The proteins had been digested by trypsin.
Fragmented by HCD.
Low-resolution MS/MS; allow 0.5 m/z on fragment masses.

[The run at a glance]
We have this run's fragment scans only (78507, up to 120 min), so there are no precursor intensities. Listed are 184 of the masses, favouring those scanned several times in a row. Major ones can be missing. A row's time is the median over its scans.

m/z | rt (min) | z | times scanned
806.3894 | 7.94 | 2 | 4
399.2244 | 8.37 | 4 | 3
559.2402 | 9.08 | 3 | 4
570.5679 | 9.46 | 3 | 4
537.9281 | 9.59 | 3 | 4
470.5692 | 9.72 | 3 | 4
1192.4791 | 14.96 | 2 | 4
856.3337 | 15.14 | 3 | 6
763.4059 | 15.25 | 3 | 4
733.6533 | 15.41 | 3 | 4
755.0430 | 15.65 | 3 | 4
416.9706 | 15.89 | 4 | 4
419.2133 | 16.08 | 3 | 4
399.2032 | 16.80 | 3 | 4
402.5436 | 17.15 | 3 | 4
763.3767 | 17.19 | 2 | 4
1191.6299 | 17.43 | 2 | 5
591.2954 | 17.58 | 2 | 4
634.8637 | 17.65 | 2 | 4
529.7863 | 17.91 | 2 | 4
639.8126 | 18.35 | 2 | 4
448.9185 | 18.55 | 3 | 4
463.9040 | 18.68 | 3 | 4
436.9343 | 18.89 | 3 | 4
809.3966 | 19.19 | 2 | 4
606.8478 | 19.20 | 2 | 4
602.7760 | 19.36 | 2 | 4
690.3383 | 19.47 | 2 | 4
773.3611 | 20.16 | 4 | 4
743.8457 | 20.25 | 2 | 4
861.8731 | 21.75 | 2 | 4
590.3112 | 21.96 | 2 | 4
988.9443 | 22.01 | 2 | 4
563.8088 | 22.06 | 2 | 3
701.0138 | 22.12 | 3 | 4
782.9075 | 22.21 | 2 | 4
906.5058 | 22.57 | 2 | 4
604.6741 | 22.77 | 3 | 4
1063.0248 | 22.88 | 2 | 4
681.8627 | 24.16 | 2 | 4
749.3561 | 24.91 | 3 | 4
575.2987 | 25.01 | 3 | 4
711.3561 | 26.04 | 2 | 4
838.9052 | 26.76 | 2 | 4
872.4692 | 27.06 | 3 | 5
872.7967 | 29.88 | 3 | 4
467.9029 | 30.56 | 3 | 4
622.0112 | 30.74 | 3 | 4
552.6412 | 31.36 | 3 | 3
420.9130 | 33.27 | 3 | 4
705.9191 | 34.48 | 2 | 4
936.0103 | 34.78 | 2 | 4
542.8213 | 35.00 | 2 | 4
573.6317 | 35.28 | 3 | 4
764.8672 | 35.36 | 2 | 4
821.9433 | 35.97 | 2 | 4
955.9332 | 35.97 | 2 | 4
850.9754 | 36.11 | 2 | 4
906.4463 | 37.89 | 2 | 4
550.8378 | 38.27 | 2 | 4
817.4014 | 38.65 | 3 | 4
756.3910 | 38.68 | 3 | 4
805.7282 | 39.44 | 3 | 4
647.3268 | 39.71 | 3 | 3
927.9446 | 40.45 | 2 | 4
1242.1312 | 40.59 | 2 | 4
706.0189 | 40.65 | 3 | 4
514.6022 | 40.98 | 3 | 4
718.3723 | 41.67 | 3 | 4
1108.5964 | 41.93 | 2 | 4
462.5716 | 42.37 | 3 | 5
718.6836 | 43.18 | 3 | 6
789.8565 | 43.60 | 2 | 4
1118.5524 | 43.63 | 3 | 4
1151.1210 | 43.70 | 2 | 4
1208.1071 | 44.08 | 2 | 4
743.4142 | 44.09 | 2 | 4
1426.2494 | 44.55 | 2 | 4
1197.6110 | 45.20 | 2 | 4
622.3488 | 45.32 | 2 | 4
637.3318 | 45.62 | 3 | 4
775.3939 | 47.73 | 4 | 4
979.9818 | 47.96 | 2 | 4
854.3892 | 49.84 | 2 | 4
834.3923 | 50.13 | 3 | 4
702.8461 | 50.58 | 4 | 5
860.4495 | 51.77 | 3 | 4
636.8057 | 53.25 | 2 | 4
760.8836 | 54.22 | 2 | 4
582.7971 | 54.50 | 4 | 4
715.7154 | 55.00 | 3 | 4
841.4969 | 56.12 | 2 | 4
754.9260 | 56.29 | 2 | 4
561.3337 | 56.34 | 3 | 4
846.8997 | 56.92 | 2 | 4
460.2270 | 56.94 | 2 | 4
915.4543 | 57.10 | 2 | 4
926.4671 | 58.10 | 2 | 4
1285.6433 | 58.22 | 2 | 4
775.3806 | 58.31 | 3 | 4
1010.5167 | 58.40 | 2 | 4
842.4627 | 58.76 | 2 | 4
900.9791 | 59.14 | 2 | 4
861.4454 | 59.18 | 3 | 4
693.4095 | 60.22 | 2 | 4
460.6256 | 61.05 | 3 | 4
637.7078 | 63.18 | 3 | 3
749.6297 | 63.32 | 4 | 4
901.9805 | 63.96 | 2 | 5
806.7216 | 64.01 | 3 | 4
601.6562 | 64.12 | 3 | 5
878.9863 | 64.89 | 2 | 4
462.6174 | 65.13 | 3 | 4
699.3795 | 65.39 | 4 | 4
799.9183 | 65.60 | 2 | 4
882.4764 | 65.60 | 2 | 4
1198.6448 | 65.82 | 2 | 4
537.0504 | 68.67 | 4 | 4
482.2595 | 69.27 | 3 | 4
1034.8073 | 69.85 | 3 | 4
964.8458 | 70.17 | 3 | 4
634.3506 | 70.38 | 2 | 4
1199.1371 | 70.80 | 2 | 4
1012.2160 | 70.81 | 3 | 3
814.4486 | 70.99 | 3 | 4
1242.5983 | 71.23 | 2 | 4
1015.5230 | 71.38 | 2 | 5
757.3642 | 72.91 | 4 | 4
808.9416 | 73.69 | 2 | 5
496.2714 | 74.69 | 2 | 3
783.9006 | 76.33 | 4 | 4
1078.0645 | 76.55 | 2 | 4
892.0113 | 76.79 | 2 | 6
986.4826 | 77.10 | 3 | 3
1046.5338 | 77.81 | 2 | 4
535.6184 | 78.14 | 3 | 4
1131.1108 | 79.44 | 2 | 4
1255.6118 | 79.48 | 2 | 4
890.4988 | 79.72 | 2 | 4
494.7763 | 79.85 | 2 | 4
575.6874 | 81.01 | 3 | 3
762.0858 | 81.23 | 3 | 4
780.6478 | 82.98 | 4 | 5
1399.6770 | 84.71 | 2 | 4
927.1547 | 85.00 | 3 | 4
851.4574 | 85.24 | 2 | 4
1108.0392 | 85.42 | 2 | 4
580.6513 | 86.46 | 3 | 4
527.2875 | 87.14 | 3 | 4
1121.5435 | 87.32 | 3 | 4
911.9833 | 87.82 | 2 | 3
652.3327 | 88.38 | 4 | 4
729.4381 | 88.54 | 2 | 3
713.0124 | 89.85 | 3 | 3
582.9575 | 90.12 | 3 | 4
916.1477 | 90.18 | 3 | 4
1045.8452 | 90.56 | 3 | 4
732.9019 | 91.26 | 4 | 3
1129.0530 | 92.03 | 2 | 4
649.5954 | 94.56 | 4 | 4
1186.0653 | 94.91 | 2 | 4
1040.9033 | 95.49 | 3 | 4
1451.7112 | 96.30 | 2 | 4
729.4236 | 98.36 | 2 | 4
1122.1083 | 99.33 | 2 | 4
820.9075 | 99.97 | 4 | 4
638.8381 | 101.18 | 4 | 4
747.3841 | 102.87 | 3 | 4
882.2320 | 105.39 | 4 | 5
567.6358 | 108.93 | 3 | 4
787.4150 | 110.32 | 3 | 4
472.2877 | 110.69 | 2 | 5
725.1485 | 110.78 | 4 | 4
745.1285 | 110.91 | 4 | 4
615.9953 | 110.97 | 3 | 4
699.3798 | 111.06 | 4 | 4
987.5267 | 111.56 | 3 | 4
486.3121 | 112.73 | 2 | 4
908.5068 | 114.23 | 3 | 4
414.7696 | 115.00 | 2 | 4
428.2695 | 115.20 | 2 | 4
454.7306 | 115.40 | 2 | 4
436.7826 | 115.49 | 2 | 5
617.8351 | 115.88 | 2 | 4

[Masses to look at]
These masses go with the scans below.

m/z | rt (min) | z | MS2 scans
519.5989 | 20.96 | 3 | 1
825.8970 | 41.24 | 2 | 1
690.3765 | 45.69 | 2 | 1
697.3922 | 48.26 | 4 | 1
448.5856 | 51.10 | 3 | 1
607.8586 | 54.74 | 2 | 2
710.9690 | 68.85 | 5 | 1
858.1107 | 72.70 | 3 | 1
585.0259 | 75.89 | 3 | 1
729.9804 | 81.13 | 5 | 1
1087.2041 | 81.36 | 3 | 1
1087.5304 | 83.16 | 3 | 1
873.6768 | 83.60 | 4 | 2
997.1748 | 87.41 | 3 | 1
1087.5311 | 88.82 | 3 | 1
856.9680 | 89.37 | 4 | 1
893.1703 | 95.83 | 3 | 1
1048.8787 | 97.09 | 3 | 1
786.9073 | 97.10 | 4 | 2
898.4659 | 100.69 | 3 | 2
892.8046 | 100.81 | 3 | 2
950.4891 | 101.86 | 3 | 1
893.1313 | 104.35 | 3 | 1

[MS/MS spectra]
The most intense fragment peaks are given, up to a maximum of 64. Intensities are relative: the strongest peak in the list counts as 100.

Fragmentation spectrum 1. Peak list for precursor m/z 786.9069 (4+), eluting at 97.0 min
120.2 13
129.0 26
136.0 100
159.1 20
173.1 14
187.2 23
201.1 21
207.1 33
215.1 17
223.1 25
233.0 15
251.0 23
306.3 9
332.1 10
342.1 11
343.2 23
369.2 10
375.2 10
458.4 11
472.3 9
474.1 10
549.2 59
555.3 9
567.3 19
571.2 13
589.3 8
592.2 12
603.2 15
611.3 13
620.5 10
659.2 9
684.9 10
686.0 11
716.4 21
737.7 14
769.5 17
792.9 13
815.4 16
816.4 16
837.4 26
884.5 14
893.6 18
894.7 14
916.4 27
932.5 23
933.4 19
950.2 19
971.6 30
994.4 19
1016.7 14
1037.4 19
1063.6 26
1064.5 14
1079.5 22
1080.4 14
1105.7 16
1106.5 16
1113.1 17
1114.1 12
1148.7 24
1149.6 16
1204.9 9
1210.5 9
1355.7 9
Candidate: YSVDGTLLAVGSHDNFIYLYTVLENGRK (prob. 99%)
Peaks accounted for:
474.1 → y4
603.2 → y5
716.4 → y6
815.4 → y7
916.4 → y8
1079.5 → y9
1355.7 → y11
1063.6 → y18++
1113.1 → y19++
1148.7 → y20++
251.0 → b2
129.0 → y1-H2O
342.1 → y3-H2O
343.2 → y3-NH3
332.1 → b3-H2O
223.1 → a2
233.0 → b2-H2O or b4++
120.2 → imm. F
136.0 → imm. Y
1080.4 → y9 isotope

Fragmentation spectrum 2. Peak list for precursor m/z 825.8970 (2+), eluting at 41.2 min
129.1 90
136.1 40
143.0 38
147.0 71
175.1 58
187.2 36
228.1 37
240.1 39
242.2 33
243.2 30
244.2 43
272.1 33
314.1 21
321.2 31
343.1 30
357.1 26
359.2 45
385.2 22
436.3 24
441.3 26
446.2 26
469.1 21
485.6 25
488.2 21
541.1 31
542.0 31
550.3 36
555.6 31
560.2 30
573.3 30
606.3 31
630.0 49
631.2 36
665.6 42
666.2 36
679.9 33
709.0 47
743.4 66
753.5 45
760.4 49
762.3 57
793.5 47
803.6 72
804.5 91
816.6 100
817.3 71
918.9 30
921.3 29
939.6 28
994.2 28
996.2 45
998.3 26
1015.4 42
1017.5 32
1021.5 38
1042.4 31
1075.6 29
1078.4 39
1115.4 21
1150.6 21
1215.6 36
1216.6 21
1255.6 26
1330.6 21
Candidate: RLGMVWFMGHDSSK (prob. 99%)
Peaks accounted for:
147.0 → y1
321.2 → y3
436.3 → y4
573.3 → y5
743.4 → b6
1021.5 → b8
1078.4 → b9
1215.6 → b10
1330.6 → b11
441.3 → b4-NH3
242.2 → a2
129.1 → a1 or y1-H2O
816.6 → precursor-H2O++
1216.6 → b10 isotope

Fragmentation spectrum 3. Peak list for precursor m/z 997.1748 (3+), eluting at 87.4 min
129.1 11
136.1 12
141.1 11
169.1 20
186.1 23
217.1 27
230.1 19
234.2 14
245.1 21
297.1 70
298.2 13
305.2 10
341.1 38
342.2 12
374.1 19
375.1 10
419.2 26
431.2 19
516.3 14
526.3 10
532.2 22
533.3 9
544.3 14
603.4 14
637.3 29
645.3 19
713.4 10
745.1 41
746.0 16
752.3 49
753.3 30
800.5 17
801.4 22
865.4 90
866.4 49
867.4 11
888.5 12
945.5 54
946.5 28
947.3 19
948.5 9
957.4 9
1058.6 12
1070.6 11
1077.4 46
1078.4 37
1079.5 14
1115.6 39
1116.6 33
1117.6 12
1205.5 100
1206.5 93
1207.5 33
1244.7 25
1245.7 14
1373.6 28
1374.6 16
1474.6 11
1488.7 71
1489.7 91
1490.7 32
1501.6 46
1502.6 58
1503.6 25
Candidate: (+42.01)-KFFGDDLPDQPAQPFEGLGSGVIINASK (prob. 60%); K(+42.01)FFGDDLPDQPAQPFEGLGSGVIINASK (prob. 10%); none of these (prob. 30%)
The fragments leave the site open.
Fragments explained for the leading candidate:
234.2 → y2
305.2 → y3
419.2 → y4
532.2 → y5
645.3 → y6
801.4 → y8
888.5 → y9
945.5 → y10
1058.6 → y11
1115.6 → y12
1244.7 → y13
1488.7 → y15
745.1 → y15++
637.3 → b5
752.3 → b6
865.4 → b7
1077.4 → b9
1205.5 → b10
603.4 → b10++
1373.6 → b12
1501.6 → b13
129.1 → y1-H2O
217.1 → y2-NH3
957.4 → y19++ or b17-H2O++
533.3 → y5 isotope
753.3 → b6 isotope
866.4 → b7 isotope
946.5 → y10 isotope
1078.4 → b9 isotope
1116.6 → y12 isotope
1206.5 → b10 isotope
1245.7 → y13 isotope
1374.6 → b12 isotope

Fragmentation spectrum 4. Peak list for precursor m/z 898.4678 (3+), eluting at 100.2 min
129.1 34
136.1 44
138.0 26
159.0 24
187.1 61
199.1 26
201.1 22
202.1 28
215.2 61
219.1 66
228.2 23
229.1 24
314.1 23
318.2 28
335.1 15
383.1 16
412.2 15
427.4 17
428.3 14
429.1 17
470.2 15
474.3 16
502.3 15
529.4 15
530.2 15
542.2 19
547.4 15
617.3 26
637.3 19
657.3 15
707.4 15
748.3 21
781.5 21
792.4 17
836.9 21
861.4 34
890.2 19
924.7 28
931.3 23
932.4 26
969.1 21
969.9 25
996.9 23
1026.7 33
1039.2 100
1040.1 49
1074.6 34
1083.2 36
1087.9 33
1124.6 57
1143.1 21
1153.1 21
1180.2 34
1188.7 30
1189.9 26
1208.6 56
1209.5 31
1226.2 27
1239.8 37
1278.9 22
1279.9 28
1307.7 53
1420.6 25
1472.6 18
Candidate: AM(+15.99)VQGITQNN(+0.98)AQIVFEALMSNLRK (prob. 30%); AM(+15.99)VQGITQN(+0.98)NAQIVFEALMSNLRK (prob. 25%); AM(+15.99)VQGITQ(+0.98)NNAQIVFEALMSNLRK (prob. 20%); AM(+15.99)VQGITQNNAQIVFEALMSNLRK as its M+1 isotope (prob. 10%); none of these (prob. 15%)
Fragments explained for the leading candidate:
617.3 → y5
748.3 → y6
861.4 → y7
1208.6 → y10
1307.7 → y11
474.3 → y12+++
1124.6 → y20++
1188.7 → y21++
219.1 → b2
318.2 → b3
1074.6 → b10
637.3 → b12++
1039.2 → b19++
129.1 → y1-H2O
201.1 → b2-H2O
429.1 → b4-NH3
1209.5 → y10 isotope

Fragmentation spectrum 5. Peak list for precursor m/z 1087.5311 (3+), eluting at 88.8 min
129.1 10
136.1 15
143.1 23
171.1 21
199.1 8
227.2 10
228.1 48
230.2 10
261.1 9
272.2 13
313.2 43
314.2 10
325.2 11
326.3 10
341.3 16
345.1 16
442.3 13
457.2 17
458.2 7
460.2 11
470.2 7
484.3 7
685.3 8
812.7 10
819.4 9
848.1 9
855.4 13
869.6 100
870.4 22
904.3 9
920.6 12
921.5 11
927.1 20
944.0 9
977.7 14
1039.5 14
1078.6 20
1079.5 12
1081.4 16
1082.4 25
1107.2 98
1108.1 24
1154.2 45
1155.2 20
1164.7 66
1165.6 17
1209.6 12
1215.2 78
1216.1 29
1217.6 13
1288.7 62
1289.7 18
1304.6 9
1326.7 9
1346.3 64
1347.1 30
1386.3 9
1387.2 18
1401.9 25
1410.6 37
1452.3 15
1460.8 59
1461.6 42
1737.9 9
Candidate: VAGITQDFTDGTTTN(+0.98)TGRGLDVAISQNGFFR (prob. 85%); none of these (prob. 15%)
Peaks accounted for:
855.4 → y7
1039.5 → y9
819.4 → y15++
1737.9 → y16
869.6 → y16++
927.1 → y17++
977.7 → y18++
1078.6 → y20++
1107.2 → y21++
1164.7 → y22++
1215.2 → y23++
1288.7 → y24++
1346.3 → y25++
1410.6 → y26++
1460.8 → y27++
171.1 → b2
228.1 → b3
341.3 → b4
442.3 → b5
685.3 → b7
812.7 → b16++
143.1 → a2

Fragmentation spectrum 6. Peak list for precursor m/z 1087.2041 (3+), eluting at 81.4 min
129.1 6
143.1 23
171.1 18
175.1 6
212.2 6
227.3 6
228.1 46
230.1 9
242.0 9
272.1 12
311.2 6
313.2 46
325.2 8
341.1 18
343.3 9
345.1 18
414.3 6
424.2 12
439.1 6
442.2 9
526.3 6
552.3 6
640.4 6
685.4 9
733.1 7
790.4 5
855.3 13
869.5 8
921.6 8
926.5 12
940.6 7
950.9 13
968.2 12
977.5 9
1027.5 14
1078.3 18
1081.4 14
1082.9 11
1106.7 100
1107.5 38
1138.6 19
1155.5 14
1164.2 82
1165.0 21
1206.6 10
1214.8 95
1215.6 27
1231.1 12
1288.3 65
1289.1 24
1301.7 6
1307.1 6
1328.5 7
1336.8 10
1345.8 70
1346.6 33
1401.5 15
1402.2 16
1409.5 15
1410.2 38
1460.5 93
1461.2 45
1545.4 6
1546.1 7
Compared with scan 5, the neutral mass is about 0.98 Da lighter. Recurring here: that scan's b7, y7, y16++, y20++, y21++, y23++, y24++ and y27++.
Candidate: VAGITQDFTDGTTTNTGRGLDVAISQNGFFR (prob. 99%)
Peaks accounted for:
175.1 → y1
526.3 → y4
640.4 → y5
855.3 → y7
1138.6 → y10
790.4 → y14++
869.5 → y16++
926.5 → y17++
1027.5 → y19++
1078.3 → y20++
1106.7 → y21++
1164.2 → y22++
1214.8 → y23++
1288.3 → y24++
1345.8 → y25++
1409.5 → y26++
1460.5 → y27++
1545.4 → y29++
171.1 → b2
228.1 → b3
341.1 → b4
442.2 → b5
685.4 → b7
343.3 → b7++
1206.6 → b12
1336.8 → y25-H2O++
424.2 → b5-H2O
552.3 → b6-H2O
1301.7 → b26-H2O++
143.1 → a2
313.2 → a4
414.3 → a5
1155.5 → y22-NH3++ or y22-H2O++
1461.2 → b29-H2O++ or b29-NH3++
1081.4 → precursor-H2O+++

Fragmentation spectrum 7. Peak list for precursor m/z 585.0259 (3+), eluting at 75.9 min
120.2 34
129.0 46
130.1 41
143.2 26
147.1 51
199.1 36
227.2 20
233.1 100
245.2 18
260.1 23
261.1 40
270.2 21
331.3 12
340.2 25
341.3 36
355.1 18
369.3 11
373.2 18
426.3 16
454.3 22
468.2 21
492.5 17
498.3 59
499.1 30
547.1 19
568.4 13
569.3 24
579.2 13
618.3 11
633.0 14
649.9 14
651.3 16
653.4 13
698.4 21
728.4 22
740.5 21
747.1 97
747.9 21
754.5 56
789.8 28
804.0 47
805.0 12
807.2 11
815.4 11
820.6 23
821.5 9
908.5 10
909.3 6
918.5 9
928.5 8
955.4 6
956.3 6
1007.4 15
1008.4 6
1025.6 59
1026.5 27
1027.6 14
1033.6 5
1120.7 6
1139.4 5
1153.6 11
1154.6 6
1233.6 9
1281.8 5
Candidate: IFPNQKPTVLELILK (prob. 99%)
Peaks accounted for:
147.1 → y1
260.1 → y2
373.2 → y3
928.5 → y8
1025.6 → y9
1153.6 → y10
1281.8 → y11
698.4 → y12++
747.1 → y13++
498.3 → y13+++
820.6 → y14++
261.1 → b2
804.0 → b14++
129.0 → y1-H2O
568.4 → y10-H2O++
340.2 → b3-H2O
454.3 → b4-H2O
908.5 → b8-H2O
1120.7 → b10-H2O
233.1 → a2
728.4 → b6 or y6
579.2 → precursor-H2O+++
120.2 → imm. F
909.3 → b8-H2O isotope
1026.5 → y9 isotope
1154.6 → y10 isotope

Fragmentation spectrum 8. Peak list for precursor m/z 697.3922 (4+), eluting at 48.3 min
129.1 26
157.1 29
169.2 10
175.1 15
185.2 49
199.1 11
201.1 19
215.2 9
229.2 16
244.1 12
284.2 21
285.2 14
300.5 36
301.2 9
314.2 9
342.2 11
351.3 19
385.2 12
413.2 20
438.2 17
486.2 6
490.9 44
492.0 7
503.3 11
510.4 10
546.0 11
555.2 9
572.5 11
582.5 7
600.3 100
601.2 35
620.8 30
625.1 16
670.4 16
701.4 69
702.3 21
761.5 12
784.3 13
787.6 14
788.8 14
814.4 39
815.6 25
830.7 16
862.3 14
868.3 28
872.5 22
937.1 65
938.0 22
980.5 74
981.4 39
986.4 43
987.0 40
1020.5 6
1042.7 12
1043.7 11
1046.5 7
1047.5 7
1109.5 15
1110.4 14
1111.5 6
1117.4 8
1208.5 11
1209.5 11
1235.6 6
Candidate: GVQLHNEKDLTKPAVLEVITPTQVR as its M+1 isotope (prob. 80%); none of these (prob. 20%)
Peaks accounted for:
175.1 → y1
503.3 → y4
600.3 → y5
701.4 → y6
351.3 → y6++
814.4 → y7
1042.7 → y9
670.4 → y18+++
157.1 → b2
1235.6 → b11
872.5 → b16++
937.1 → b17++
986.4 → b18++
385.2 → y3-NH3
486.2 → y4-NH3
582.5 → y5-H2O
129.1 → a2
601.2 → y5 isotope
702.3 → y6 isotope

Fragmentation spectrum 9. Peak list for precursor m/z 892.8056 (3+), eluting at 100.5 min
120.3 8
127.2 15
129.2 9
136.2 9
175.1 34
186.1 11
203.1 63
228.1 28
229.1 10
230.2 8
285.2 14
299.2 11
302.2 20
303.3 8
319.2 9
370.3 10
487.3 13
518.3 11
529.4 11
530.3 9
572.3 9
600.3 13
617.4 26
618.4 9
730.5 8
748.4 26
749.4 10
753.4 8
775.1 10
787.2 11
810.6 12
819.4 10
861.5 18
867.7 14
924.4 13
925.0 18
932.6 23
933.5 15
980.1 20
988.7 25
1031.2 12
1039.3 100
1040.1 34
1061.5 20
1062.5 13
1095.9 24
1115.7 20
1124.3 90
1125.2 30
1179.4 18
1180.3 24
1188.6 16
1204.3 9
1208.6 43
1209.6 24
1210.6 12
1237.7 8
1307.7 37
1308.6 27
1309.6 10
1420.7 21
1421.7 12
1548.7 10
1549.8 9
Candidate: AMVQGITQNNAQIVFEALMSNLRK (prob. 99%)
Peaks accounted for:
530.3 → y4
617.4 → y5
748.4 → y6
861.5 → y7
932.6 → y8
1061.5 → y9
1208.6 → y10
1307.7 → y11
1420.7 → y12
1548.7 → y13
775.1 → y13++
810.6 → y14++
867.7 → y15++
924.4 → y16++
988.7 → y17++
1039.3 → y18++
1095.9 → y19++
1124.3 → y20++
1188.6 → y21++
1237.7 → y22++
203.1 → b2
302.2 → b3
487.3 → b5
600.3 → b6
529.4 → b10++
285.2 → y2-H2O
730.5 → y6-H2O
175.1 → a2
572.3 → a6
618.4 → y5 isotope
749.4 → y6 isotope
933.5 → y8 isotope
1062.5 → y9 isotope
1209.6 → y10 isotope
1308.6 → y11 isotope
1421.7 → y12 isotope
1549.8 → y13 isotope

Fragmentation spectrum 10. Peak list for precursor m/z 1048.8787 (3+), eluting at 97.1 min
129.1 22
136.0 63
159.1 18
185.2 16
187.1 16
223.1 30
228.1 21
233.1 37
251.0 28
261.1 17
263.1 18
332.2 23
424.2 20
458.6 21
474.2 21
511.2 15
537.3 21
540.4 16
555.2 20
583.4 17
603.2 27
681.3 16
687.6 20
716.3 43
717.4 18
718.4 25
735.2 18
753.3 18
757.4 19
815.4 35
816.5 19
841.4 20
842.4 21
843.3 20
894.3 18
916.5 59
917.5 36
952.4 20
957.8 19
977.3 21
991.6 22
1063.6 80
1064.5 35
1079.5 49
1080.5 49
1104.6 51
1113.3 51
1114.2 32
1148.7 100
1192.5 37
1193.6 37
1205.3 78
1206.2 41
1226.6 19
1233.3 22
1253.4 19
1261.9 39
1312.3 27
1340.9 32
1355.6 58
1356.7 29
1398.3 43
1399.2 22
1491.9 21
Same neutral mass as scan 1, at another charge and at about the same time. Shared peaks include scan 1's y6, y7, y8, y9, y11, y18++, y19++ and y20++.
Candidate: YSVDGTLLAVGSHDNFIYLYTVLENGRK (prob. 90%)
Peaks accounted for:
474.2 → y4
603.2 → y5
716.3 → y6
815.4 → y7
916.5 → y8
1079.5 → y9
540.4 → y9++
1192.5 → y10
1355.6 → y11
991.6 → y16++
1063.6 → y18++
1113.3 → y19++
1148.7 → y20++
1205.3 → y21++
1261.9 → y22++
841.4 → y22+++
1312.3 → y23++
1340.9 → y24++
894.3 → y24+++
1398.3 → y25++
251.0 → b2
977.3 → b18++
332.2 → b3-H2O
223.1 → a2
233.1 → b2-H2O or b4++
136.0 → imm. Y
717.4 → y6 isotope
816.5 → y7 isotope
917.5 → y8 isotope
1356.7 → y11 isotope

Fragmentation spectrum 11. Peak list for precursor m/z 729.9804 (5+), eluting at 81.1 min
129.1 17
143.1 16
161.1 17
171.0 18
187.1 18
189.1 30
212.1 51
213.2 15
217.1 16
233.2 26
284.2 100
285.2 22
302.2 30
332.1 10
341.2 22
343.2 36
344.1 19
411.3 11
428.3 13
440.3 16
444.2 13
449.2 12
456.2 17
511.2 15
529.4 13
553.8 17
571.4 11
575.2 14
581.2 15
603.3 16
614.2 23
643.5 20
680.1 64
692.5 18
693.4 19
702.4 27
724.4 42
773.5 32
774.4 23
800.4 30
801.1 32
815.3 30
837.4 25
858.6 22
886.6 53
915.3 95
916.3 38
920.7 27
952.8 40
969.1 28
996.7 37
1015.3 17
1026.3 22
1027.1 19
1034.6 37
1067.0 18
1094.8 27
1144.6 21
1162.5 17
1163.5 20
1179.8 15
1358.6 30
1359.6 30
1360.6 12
Candidate: STIFPNMIGLTIAVHN(+0.98)GRQHVPVFVTDEMVGHK (prob. 55%); STIFPNMIGLTIAVHNGRQ(+0.98)HVPVFVTDEMVGHK (prob. 25%); STIFPNMIGLTIAVHNGR(+0.98)QHVPVFVTDEMVGHK (prob. 10%)
The fragments leave the site open.
Fragments explained for the leading candidate:
284.2 → y2
341.2 → y3
440.3 → y4
571.4 → y5
815.3 → y7
916.3 → y8
1015.3 → y9
1162.5 → y10
1358.6 → y12
680.1 → y12++
1094.8 → y19++
1179.8 → y21++
952.8 → y26+++
189.1 → b2
302.2 → b3
449.2 → b4
171.0 → b2-H2O or y3++

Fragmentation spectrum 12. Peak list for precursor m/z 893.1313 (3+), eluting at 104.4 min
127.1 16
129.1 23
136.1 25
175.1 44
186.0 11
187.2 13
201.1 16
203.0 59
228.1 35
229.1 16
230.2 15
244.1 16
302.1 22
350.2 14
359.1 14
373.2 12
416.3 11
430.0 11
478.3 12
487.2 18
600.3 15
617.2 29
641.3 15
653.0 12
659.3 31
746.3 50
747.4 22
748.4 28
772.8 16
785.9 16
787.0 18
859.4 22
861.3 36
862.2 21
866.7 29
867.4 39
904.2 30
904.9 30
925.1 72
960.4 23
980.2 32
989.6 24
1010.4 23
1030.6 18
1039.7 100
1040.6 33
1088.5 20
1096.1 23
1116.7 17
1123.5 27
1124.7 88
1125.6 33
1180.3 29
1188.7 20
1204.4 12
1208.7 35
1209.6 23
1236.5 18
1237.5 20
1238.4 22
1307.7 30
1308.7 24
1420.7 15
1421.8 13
Relative to scan 9, the neutral mass is about 0.98 Da heavier. Shared peaks include that scan's y7, y10, y11, y12, y15++, y18++, y19++ and y20++.
Candidate: AMVQGITQN(+0.98)NAQIVFEALMSNLRK (prob. 85%); AMVQGITQNN(+0.98)AQIVFEALMSNLRK (prob. 5%)
The fragments leave the site open.
Fragments explained for the leading candidate:
416.3 → y3
748.4 → y6
861.3 → y7
1208.7 → y10
1307.7 → y11
1420.7 → y12
867.4 → y15++
925.1 → y16++
1039.7 → y18++
1096.1 → y19++
1124.7 → y20++
1238.4 → y22++
203.0 → b2
302.1 → b3
430.0 → b4
487.2 → b5
600.3 → b6
129.1 → y1-H2O
175.1 → a2
617.2 → y5 or y16+++
862.2 → y7 isotope
1209.6 → y10 isotope
1308.7 → y11 isotope
1421.8 → y12 isotope

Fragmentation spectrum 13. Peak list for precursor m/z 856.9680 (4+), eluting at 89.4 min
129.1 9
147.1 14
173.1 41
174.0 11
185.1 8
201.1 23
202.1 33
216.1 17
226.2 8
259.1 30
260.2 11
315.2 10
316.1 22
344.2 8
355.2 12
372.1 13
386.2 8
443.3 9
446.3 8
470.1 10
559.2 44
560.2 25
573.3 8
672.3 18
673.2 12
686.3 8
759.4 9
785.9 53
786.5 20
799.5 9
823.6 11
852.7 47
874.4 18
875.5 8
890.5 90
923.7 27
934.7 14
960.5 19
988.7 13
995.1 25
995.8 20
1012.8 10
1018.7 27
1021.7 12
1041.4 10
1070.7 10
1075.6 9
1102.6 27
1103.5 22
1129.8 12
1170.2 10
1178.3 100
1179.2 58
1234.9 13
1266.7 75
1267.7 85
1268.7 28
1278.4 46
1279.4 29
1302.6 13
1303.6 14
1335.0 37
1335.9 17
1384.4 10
Candidate: NSGLASQVISLPPFQVDLSRRELSINDEVIK (prob. 90%)
Peaks accounted for:
147.1 → y1
672.3 → y17+++
1129.8 → y19++
1178.3 → y20++
785.9 → y20+++
1234.9 → y21++
823.6 → y21+++
1278.4 → y22++
1335.0 → y23++
890.5 → y23+++
1384.4 → y24++
995.1 → y26+++
1018.7 → y27+++
1075.6 → y29+++
202.1 → b2
259.1 → b3
372.1 → b4
443.3 → b5
1070.7 → b11
129.1 → y1-H2O
185.1 → b2-NH3
355.2 → b4-NH3
344.2 → a4

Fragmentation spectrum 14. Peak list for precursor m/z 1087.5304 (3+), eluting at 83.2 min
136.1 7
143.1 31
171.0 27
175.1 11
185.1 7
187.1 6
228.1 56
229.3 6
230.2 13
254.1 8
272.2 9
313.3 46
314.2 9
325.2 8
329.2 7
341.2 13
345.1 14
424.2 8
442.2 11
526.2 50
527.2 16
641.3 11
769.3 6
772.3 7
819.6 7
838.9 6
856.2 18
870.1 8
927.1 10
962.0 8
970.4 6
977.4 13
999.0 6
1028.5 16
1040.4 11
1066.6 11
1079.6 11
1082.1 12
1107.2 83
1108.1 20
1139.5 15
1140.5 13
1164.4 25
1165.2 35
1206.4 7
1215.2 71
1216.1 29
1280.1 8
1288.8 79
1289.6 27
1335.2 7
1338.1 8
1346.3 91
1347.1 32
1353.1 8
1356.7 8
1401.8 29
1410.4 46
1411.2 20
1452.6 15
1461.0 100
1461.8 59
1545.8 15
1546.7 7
The same precursor as scan 5, but 6 min earlier. A modification may sit on another residue here, which would move the fragments between the two sites. Recurring here: scan 5's y18++, y21++, y22++, y23++, y24++, y25++, y26++ and y27++.
Candidate: VAGITQDFTDGTTTNTGRGLDVAISQN(+0.98)GFFR (prob. 95%)
Peaks accounted for:
175.1 → y1
526.2 → y4
641.3 → y5
769.3 → y6
856.2 → y7
1040.4 → y9
1139.5 → y10
819.6 → y15++
870.1 → y16++
927.1 → y17++
977.4 → y18++
1107.2 → y21++
1164.4 → y22++
1215.2 → y23++
1288.8 → y24++
1346.3 → y25++
1410.4 → y26++
1461.0 → y27++
1545.8 → y29++
171.0 → b2
228.1 → b3
341.2 → b4
442.2 → b5
424.2 → b5-H2O
143.1 → a2
527.2 → y4 isotope
1140.5 → y10 isotope

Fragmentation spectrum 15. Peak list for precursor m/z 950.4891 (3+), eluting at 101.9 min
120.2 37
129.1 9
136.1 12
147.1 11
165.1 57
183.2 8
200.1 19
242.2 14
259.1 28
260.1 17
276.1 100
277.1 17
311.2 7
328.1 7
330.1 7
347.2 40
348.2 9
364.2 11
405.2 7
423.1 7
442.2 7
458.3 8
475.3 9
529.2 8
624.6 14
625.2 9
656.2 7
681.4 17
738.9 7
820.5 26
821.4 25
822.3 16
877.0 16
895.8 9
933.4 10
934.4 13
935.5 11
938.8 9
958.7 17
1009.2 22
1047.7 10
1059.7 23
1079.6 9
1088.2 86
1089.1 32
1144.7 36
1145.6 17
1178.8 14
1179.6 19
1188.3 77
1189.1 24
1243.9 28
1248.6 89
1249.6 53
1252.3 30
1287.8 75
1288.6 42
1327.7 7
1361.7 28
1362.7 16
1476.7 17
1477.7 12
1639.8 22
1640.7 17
Candidate: FQAQSLGTTYIYDIPEMFRQSLIK (prob. 99%)
Peaks accounted for:
147.1 → y1
260.1 → y2
1248.6 → y10
625.2 → y10++
1361.7 → y11
681.4 → y11++
1476.7 → y12
738.9 → y12++
1639.8 → y13
820.5 → y13++
877.0 → y14++
958.7 → y15++
1009.2 → y16++
1059.7 → y17++
1088.2 → y18++
1144.7 → y19++
1188.3 → y20++
1252.3 → y21++
1287.8 → y22++
276.1 → b2
347.2 → b3
475.3 → b4
934.4 → b9
242.2 → y2-H2O
442.2 → y4-H2O
259.1 → b2-NH3
330.1 → b3-NH3
120.2 → imm. F
136.1 → imm. Y
1249.6 → y10 isotope
1362.7 → y11 isotope
1477.7 → y12 isotope
1640.7 → y13 isotope

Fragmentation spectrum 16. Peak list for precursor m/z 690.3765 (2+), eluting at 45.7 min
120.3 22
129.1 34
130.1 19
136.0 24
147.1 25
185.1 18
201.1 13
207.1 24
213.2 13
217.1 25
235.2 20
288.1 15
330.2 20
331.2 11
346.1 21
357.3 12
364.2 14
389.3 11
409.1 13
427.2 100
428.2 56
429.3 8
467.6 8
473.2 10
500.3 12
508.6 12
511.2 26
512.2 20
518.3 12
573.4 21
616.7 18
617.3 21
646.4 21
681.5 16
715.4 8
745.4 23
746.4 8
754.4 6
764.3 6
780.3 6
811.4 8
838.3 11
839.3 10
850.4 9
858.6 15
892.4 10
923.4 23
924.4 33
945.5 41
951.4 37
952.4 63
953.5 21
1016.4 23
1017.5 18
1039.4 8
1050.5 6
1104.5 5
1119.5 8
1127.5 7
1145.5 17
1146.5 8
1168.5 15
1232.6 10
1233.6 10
Candidate: FSEASLVKELEK (prob. 99%)
Peaks accounted for:
147.1 → y1
389.3 → y3
518.3 → y4
646.4 → y5
745.4 → y6
858.6 → y7
945.5 → y8
473.2 → y8++
1016.4 → y9
1145.5 → y10
573.4 → y10++
1232.6 → y11
235.2 → b2
364.2 → b3
1104.5 → b10
1233.6 → b11
129.1 → y1-H2O
500.3 → y4-H2O
1127.5 → y10-H2O
217.1 → b2-H2O
346.1 → b3-H2O
207.1 → a2
681.5 → precursor-H2O++
746.4 → y6 isotope
1017.5 → y9 isotope
1146.5 → y10 isotope

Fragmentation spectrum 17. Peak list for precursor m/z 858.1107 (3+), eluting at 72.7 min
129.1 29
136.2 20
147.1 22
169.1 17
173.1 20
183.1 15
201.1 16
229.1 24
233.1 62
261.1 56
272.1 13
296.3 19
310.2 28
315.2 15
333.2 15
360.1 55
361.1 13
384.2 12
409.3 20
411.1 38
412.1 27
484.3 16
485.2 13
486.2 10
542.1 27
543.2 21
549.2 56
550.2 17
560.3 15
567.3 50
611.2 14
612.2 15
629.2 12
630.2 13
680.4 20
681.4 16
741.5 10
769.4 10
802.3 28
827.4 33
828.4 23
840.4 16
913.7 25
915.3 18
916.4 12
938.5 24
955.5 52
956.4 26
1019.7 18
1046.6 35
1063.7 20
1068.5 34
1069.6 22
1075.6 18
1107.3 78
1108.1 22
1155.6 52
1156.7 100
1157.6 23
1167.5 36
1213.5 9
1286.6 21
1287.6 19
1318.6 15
Candidate: M(+15.99)LVSSNVTMQFGSKPLFENISVK (prob. 99%)
Peaks accounted for:
147.1 → y1
333.2 → y3
560.3 → y5
1046.6 → y9
1318.6 → y12
913.7 → y16++
1063.7 → y19++
1107.3 → y20++
1156.7 → y21++
261.1 → b2
360.1 → b3
129.1 → y1-H2O
229.1 → y2-NH3
315.2 → y3-H2O
630.2 → b6-H2O
233.1 → a2
1213.5 → y22++ or b22++
361.1 → b3 isotope

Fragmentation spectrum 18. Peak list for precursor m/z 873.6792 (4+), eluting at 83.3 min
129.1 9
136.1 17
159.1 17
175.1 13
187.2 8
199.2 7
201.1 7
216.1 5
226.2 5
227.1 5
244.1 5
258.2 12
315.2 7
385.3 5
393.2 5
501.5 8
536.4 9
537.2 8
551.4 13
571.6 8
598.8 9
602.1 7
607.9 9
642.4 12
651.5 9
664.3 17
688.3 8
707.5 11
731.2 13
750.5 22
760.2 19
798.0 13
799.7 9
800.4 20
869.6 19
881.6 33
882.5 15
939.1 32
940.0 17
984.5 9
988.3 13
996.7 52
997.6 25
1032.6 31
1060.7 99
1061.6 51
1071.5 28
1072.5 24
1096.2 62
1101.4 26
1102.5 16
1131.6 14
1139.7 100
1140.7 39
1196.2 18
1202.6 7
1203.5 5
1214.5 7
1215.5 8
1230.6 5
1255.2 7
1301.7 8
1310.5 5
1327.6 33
Candidate: ESWQDKVEVLSAGADDYVTK(+42.01)PFHIEEVMAR (prob. 85%); none of these (prob. 15%)
Peaks accounted for:
175.1 → y1
984.5 → y8
1131.6 → y9
750.5 → y12++
881.6 → y14++
939.1 → y15++
996.7 → y16++
1060.7 → y18++
707.5 → y18+++
1096.2 → y19++
731.2 → y19+++
1139.7 → y20++
760.2 → y20+++
1196.2 → y21++
798.0 → y21+++
1310.5 → y23++
1101.4 → b9
551.4 → b9++
1214.5 → b10
607.9 → b10++
1301.7 → b11
651.5 → b11++
199.2 → b2-H2O
385.3 → b3-H2O
869.6 → precursor-H2O++++
136.1 → imm. Y
159.1 → imm. W
1102.5 → b9 isotope

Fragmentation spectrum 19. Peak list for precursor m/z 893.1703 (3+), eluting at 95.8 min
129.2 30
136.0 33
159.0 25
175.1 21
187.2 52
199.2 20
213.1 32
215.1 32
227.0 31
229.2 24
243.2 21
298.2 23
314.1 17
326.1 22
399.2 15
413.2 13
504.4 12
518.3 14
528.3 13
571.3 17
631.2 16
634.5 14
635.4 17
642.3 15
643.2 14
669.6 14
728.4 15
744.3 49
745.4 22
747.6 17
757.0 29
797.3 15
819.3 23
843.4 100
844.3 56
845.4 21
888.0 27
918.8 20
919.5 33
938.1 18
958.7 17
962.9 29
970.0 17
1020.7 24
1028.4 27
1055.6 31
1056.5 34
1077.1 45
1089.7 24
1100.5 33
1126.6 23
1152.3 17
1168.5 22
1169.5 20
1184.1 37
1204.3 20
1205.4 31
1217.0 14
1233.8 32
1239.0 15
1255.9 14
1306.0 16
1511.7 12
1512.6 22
Candidate: no reliable match

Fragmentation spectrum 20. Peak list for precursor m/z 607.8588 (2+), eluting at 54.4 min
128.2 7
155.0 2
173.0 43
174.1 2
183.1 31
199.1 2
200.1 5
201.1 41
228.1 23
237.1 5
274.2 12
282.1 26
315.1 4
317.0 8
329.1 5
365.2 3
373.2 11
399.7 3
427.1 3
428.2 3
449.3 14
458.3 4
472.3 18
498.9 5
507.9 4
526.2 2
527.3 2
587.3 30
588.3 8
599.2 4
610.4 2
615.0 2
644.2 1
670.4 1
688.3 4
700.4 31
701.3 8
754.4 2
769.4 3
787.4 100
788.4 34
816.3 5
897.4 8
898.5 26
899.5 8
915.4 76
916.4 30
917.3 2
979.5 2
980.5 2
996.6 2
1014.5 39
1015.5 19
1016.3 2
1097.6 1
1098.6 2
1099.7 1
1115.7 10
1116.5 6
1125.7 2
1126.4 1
Candidate: VTVQSLDVVRV (prob. 99%)
Peaks accounted for:
274.2 → y2
373.2 → y3
472.3 → y4
587.3 → y5
700.4 → y6
787.4 → y7
915.4 → y8
458.3 → y8++
1014.5 → y9
507.9 → y9++
1115.7 → y10
201.1 → b2
769.4 → y7-H2O
898.5 → y8-NH3
449.3 → y8-H2O++
1098.6 → y10-NH3
183.1 → b2-H2O
282.1 → b3-H2O
610.4 → b6-H2O
173.0 → a2
588.3 → y5 isotope
701.3 → y6 isotope
788.4 → y7 isotope
899.5 → y8-NH3 isotope
916.4 → y8 isotope
1015.5 → y9 isotope
1099.7 → y10-NH3 isotope
1116.5 → y10 isotope

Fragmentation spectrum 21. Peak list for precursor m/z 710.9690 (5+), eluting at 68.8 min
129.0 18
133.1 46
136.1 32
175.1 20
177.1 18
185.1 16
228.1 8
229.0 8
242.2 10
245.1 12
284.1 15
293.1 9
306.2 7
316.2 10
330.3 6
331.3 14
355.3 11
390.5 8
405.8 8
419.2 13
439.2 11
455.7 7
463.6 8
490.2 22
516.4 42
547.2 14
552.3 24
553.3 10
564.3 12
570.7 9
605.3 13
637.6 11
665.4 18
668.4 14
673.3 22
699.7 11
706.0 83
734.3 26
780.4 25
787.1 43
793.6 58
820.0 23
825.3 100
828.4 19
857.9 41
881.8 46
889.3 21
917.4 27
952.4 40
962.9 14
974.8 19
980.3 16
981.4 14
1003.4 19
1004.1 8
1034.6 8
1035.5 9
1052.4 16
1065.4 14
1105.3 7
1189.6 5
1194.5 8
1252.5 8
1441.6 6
Candidate: HTTVLLDEAVNGLNIRPDGIYIDGTFGRGGHSR (prob. 99%)
Peaks accounted for:
175.1 → y1
229.0 → y4++
516.4 → y10++
787.1 → y22+++
825.3 → y23+++
857.9 → y24+++
881.8 → y25+++
962.9 → y27+++
1105.3 → y31+++
439.2 → b4
552.3 → b5
665.4 → b6
780.4 → b7
455.7 → b8++
980.3 → b18++
1065.4 → b20++
1441.6 → b27++
245.1 → y2-NH3
136.1 → imm. Y
553.3 → b5 isotope

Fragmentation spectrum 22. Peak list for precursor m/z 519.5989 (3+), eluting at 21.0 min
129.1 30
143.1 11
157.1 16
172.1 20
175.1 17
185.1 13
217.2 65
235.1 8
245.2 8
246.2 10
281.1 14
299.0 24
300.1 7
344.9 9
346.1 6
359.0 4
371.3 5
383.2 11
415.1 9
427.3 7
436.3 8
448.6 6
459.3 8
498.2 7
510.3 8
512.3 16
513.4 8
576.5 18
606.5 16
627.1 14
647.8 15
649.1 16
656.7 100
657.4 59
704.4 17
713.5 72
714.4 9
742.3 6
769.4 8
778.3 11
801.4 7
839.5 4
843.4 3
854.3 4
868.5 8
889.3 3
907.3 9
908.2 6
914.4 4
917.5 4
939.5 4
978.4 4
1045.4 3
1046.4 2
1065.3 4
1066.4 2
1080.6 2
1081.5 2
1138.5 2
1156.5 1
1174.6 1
Candidate: MLTIRVTDDEHAR (prob. 99%)
Peaks accounted for:
175.1 → y1
246.2 → y2
383.2 → y3
512.3 → y4
627.1 → y5
742.3 → y6
843.4 → y7
606.5 → y10++
713.5 → y12++
245.2 → b2
459.3 → b4
1045.4 → b9
1174.6 → b10
157.1 → y1-H2O
1080.6 → y9-H2O
1081.5 → y9-NH3
704.4 → y12-H2O++
217.2 → a2
656.7 → y11++ or b11++
1046.4 → b9 isotope

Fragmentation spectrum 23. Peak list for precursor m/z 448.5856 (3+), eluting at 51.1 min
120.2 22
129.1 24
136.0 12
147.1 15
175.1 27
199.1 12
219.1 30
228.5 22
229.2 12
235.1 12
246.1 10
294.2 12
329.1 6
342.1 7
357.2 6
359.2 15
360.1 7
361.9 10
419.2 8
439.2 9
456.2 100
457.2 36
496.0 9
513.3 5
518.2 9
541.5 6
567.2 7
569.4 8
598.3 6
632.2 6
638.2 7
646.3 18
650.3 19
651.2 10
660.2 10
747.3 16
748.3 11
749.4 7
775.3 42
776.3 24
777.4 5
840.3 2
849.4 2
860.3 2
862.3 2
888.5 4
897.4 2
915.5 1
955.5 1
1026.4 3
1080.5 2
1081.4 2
Candidate: DFRVQELPLAR (prob. 99%)
Peaks accounted for:
175.1 → y1
246.1 → y2
359.2 → y3
456.2 → y4
569.4 → y5
419.2 → b3
518.2 → b4
646.3 → b5
775.3 → b6
888.5 → b7
342.1 → y3-NH3
439.2 → y4-NH3
1080.5 → b9-H2O
235.1 → a2
120.2 → imm. F
457.2 → y4 isotope
776.3 → b6 isotope

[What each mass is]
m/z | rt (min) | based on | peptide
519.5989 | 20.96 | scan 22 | MLTIRVTDDEHAR
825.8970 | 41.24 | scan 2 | RLGMVWFMGHDSSK
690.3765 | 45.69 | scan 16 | FSEASLVKELEK
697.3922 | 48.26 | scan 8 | GVQLHNEKDLTKPAVLEVITPTQVR as its M+1 isotope (uncertain)
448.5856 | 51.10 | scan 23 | DFRVQELPLAR
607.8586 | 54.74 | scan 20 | VTVQSLDVVRV
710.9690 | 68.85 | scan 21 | HTTVLLDEAVNGLNIRPDGIYIDGTFGRGGHSR
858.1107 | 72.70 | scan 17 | M(+15.99)LVSSNVTMQFGSKPLFENISVK
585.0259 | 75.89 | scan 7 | IFPNQKPTVLELILK
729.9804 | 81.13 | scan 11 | STIFPNMIGLTIAVHN(+0.98)GRQHVPVFVTDEMVGHK (site uncertain)
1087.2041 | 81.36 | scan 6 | VAGITQDFTDGTTTNTGRGLDVAISQNGFFR
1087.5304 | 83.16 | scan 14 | VAGITQDFTDGTTTNTGRGLDVAISQN(+0.98)GFFR
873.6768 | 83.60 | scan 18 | ESWQDKVEVLSAGADDYVTK(+42.01)PFHIEEVMAR
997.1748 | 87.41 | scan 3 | (+42.01)-KFFGDDLPDQPAQPFEGLGSGVIINASK (uncertain)
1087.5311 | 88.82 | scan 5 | VAGITQDFTDGTTTN(+0.98)TGRGLDVAISQNGFFR
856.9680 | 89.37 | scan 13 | NSGLASQVISLPPFQVDLSRRELSINDEVIK
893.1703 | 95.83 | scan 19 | unassigned
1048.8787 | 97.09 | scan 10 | YSVDGTLLAVGSHDNFIYLYTVLENGRK
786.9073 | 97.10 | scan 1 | YSVDGTLLAVGSHDNFIYLYTVLENGRK
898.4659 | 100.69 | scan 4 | AM(+15.99)VQGITQNN(+0.98)AQIVFEALMSNLRK (modification uncertain)
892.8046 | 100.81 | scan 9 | AMVQGITQNNAQIVFEALMSNLRK
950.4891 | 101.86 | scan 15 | FQAQSLGTTYIYDIPEMFRQSLIK
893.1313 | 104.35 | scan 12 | AMVQGITQN(+0.98)NAQIVFEALMSNLRK (site uncertain)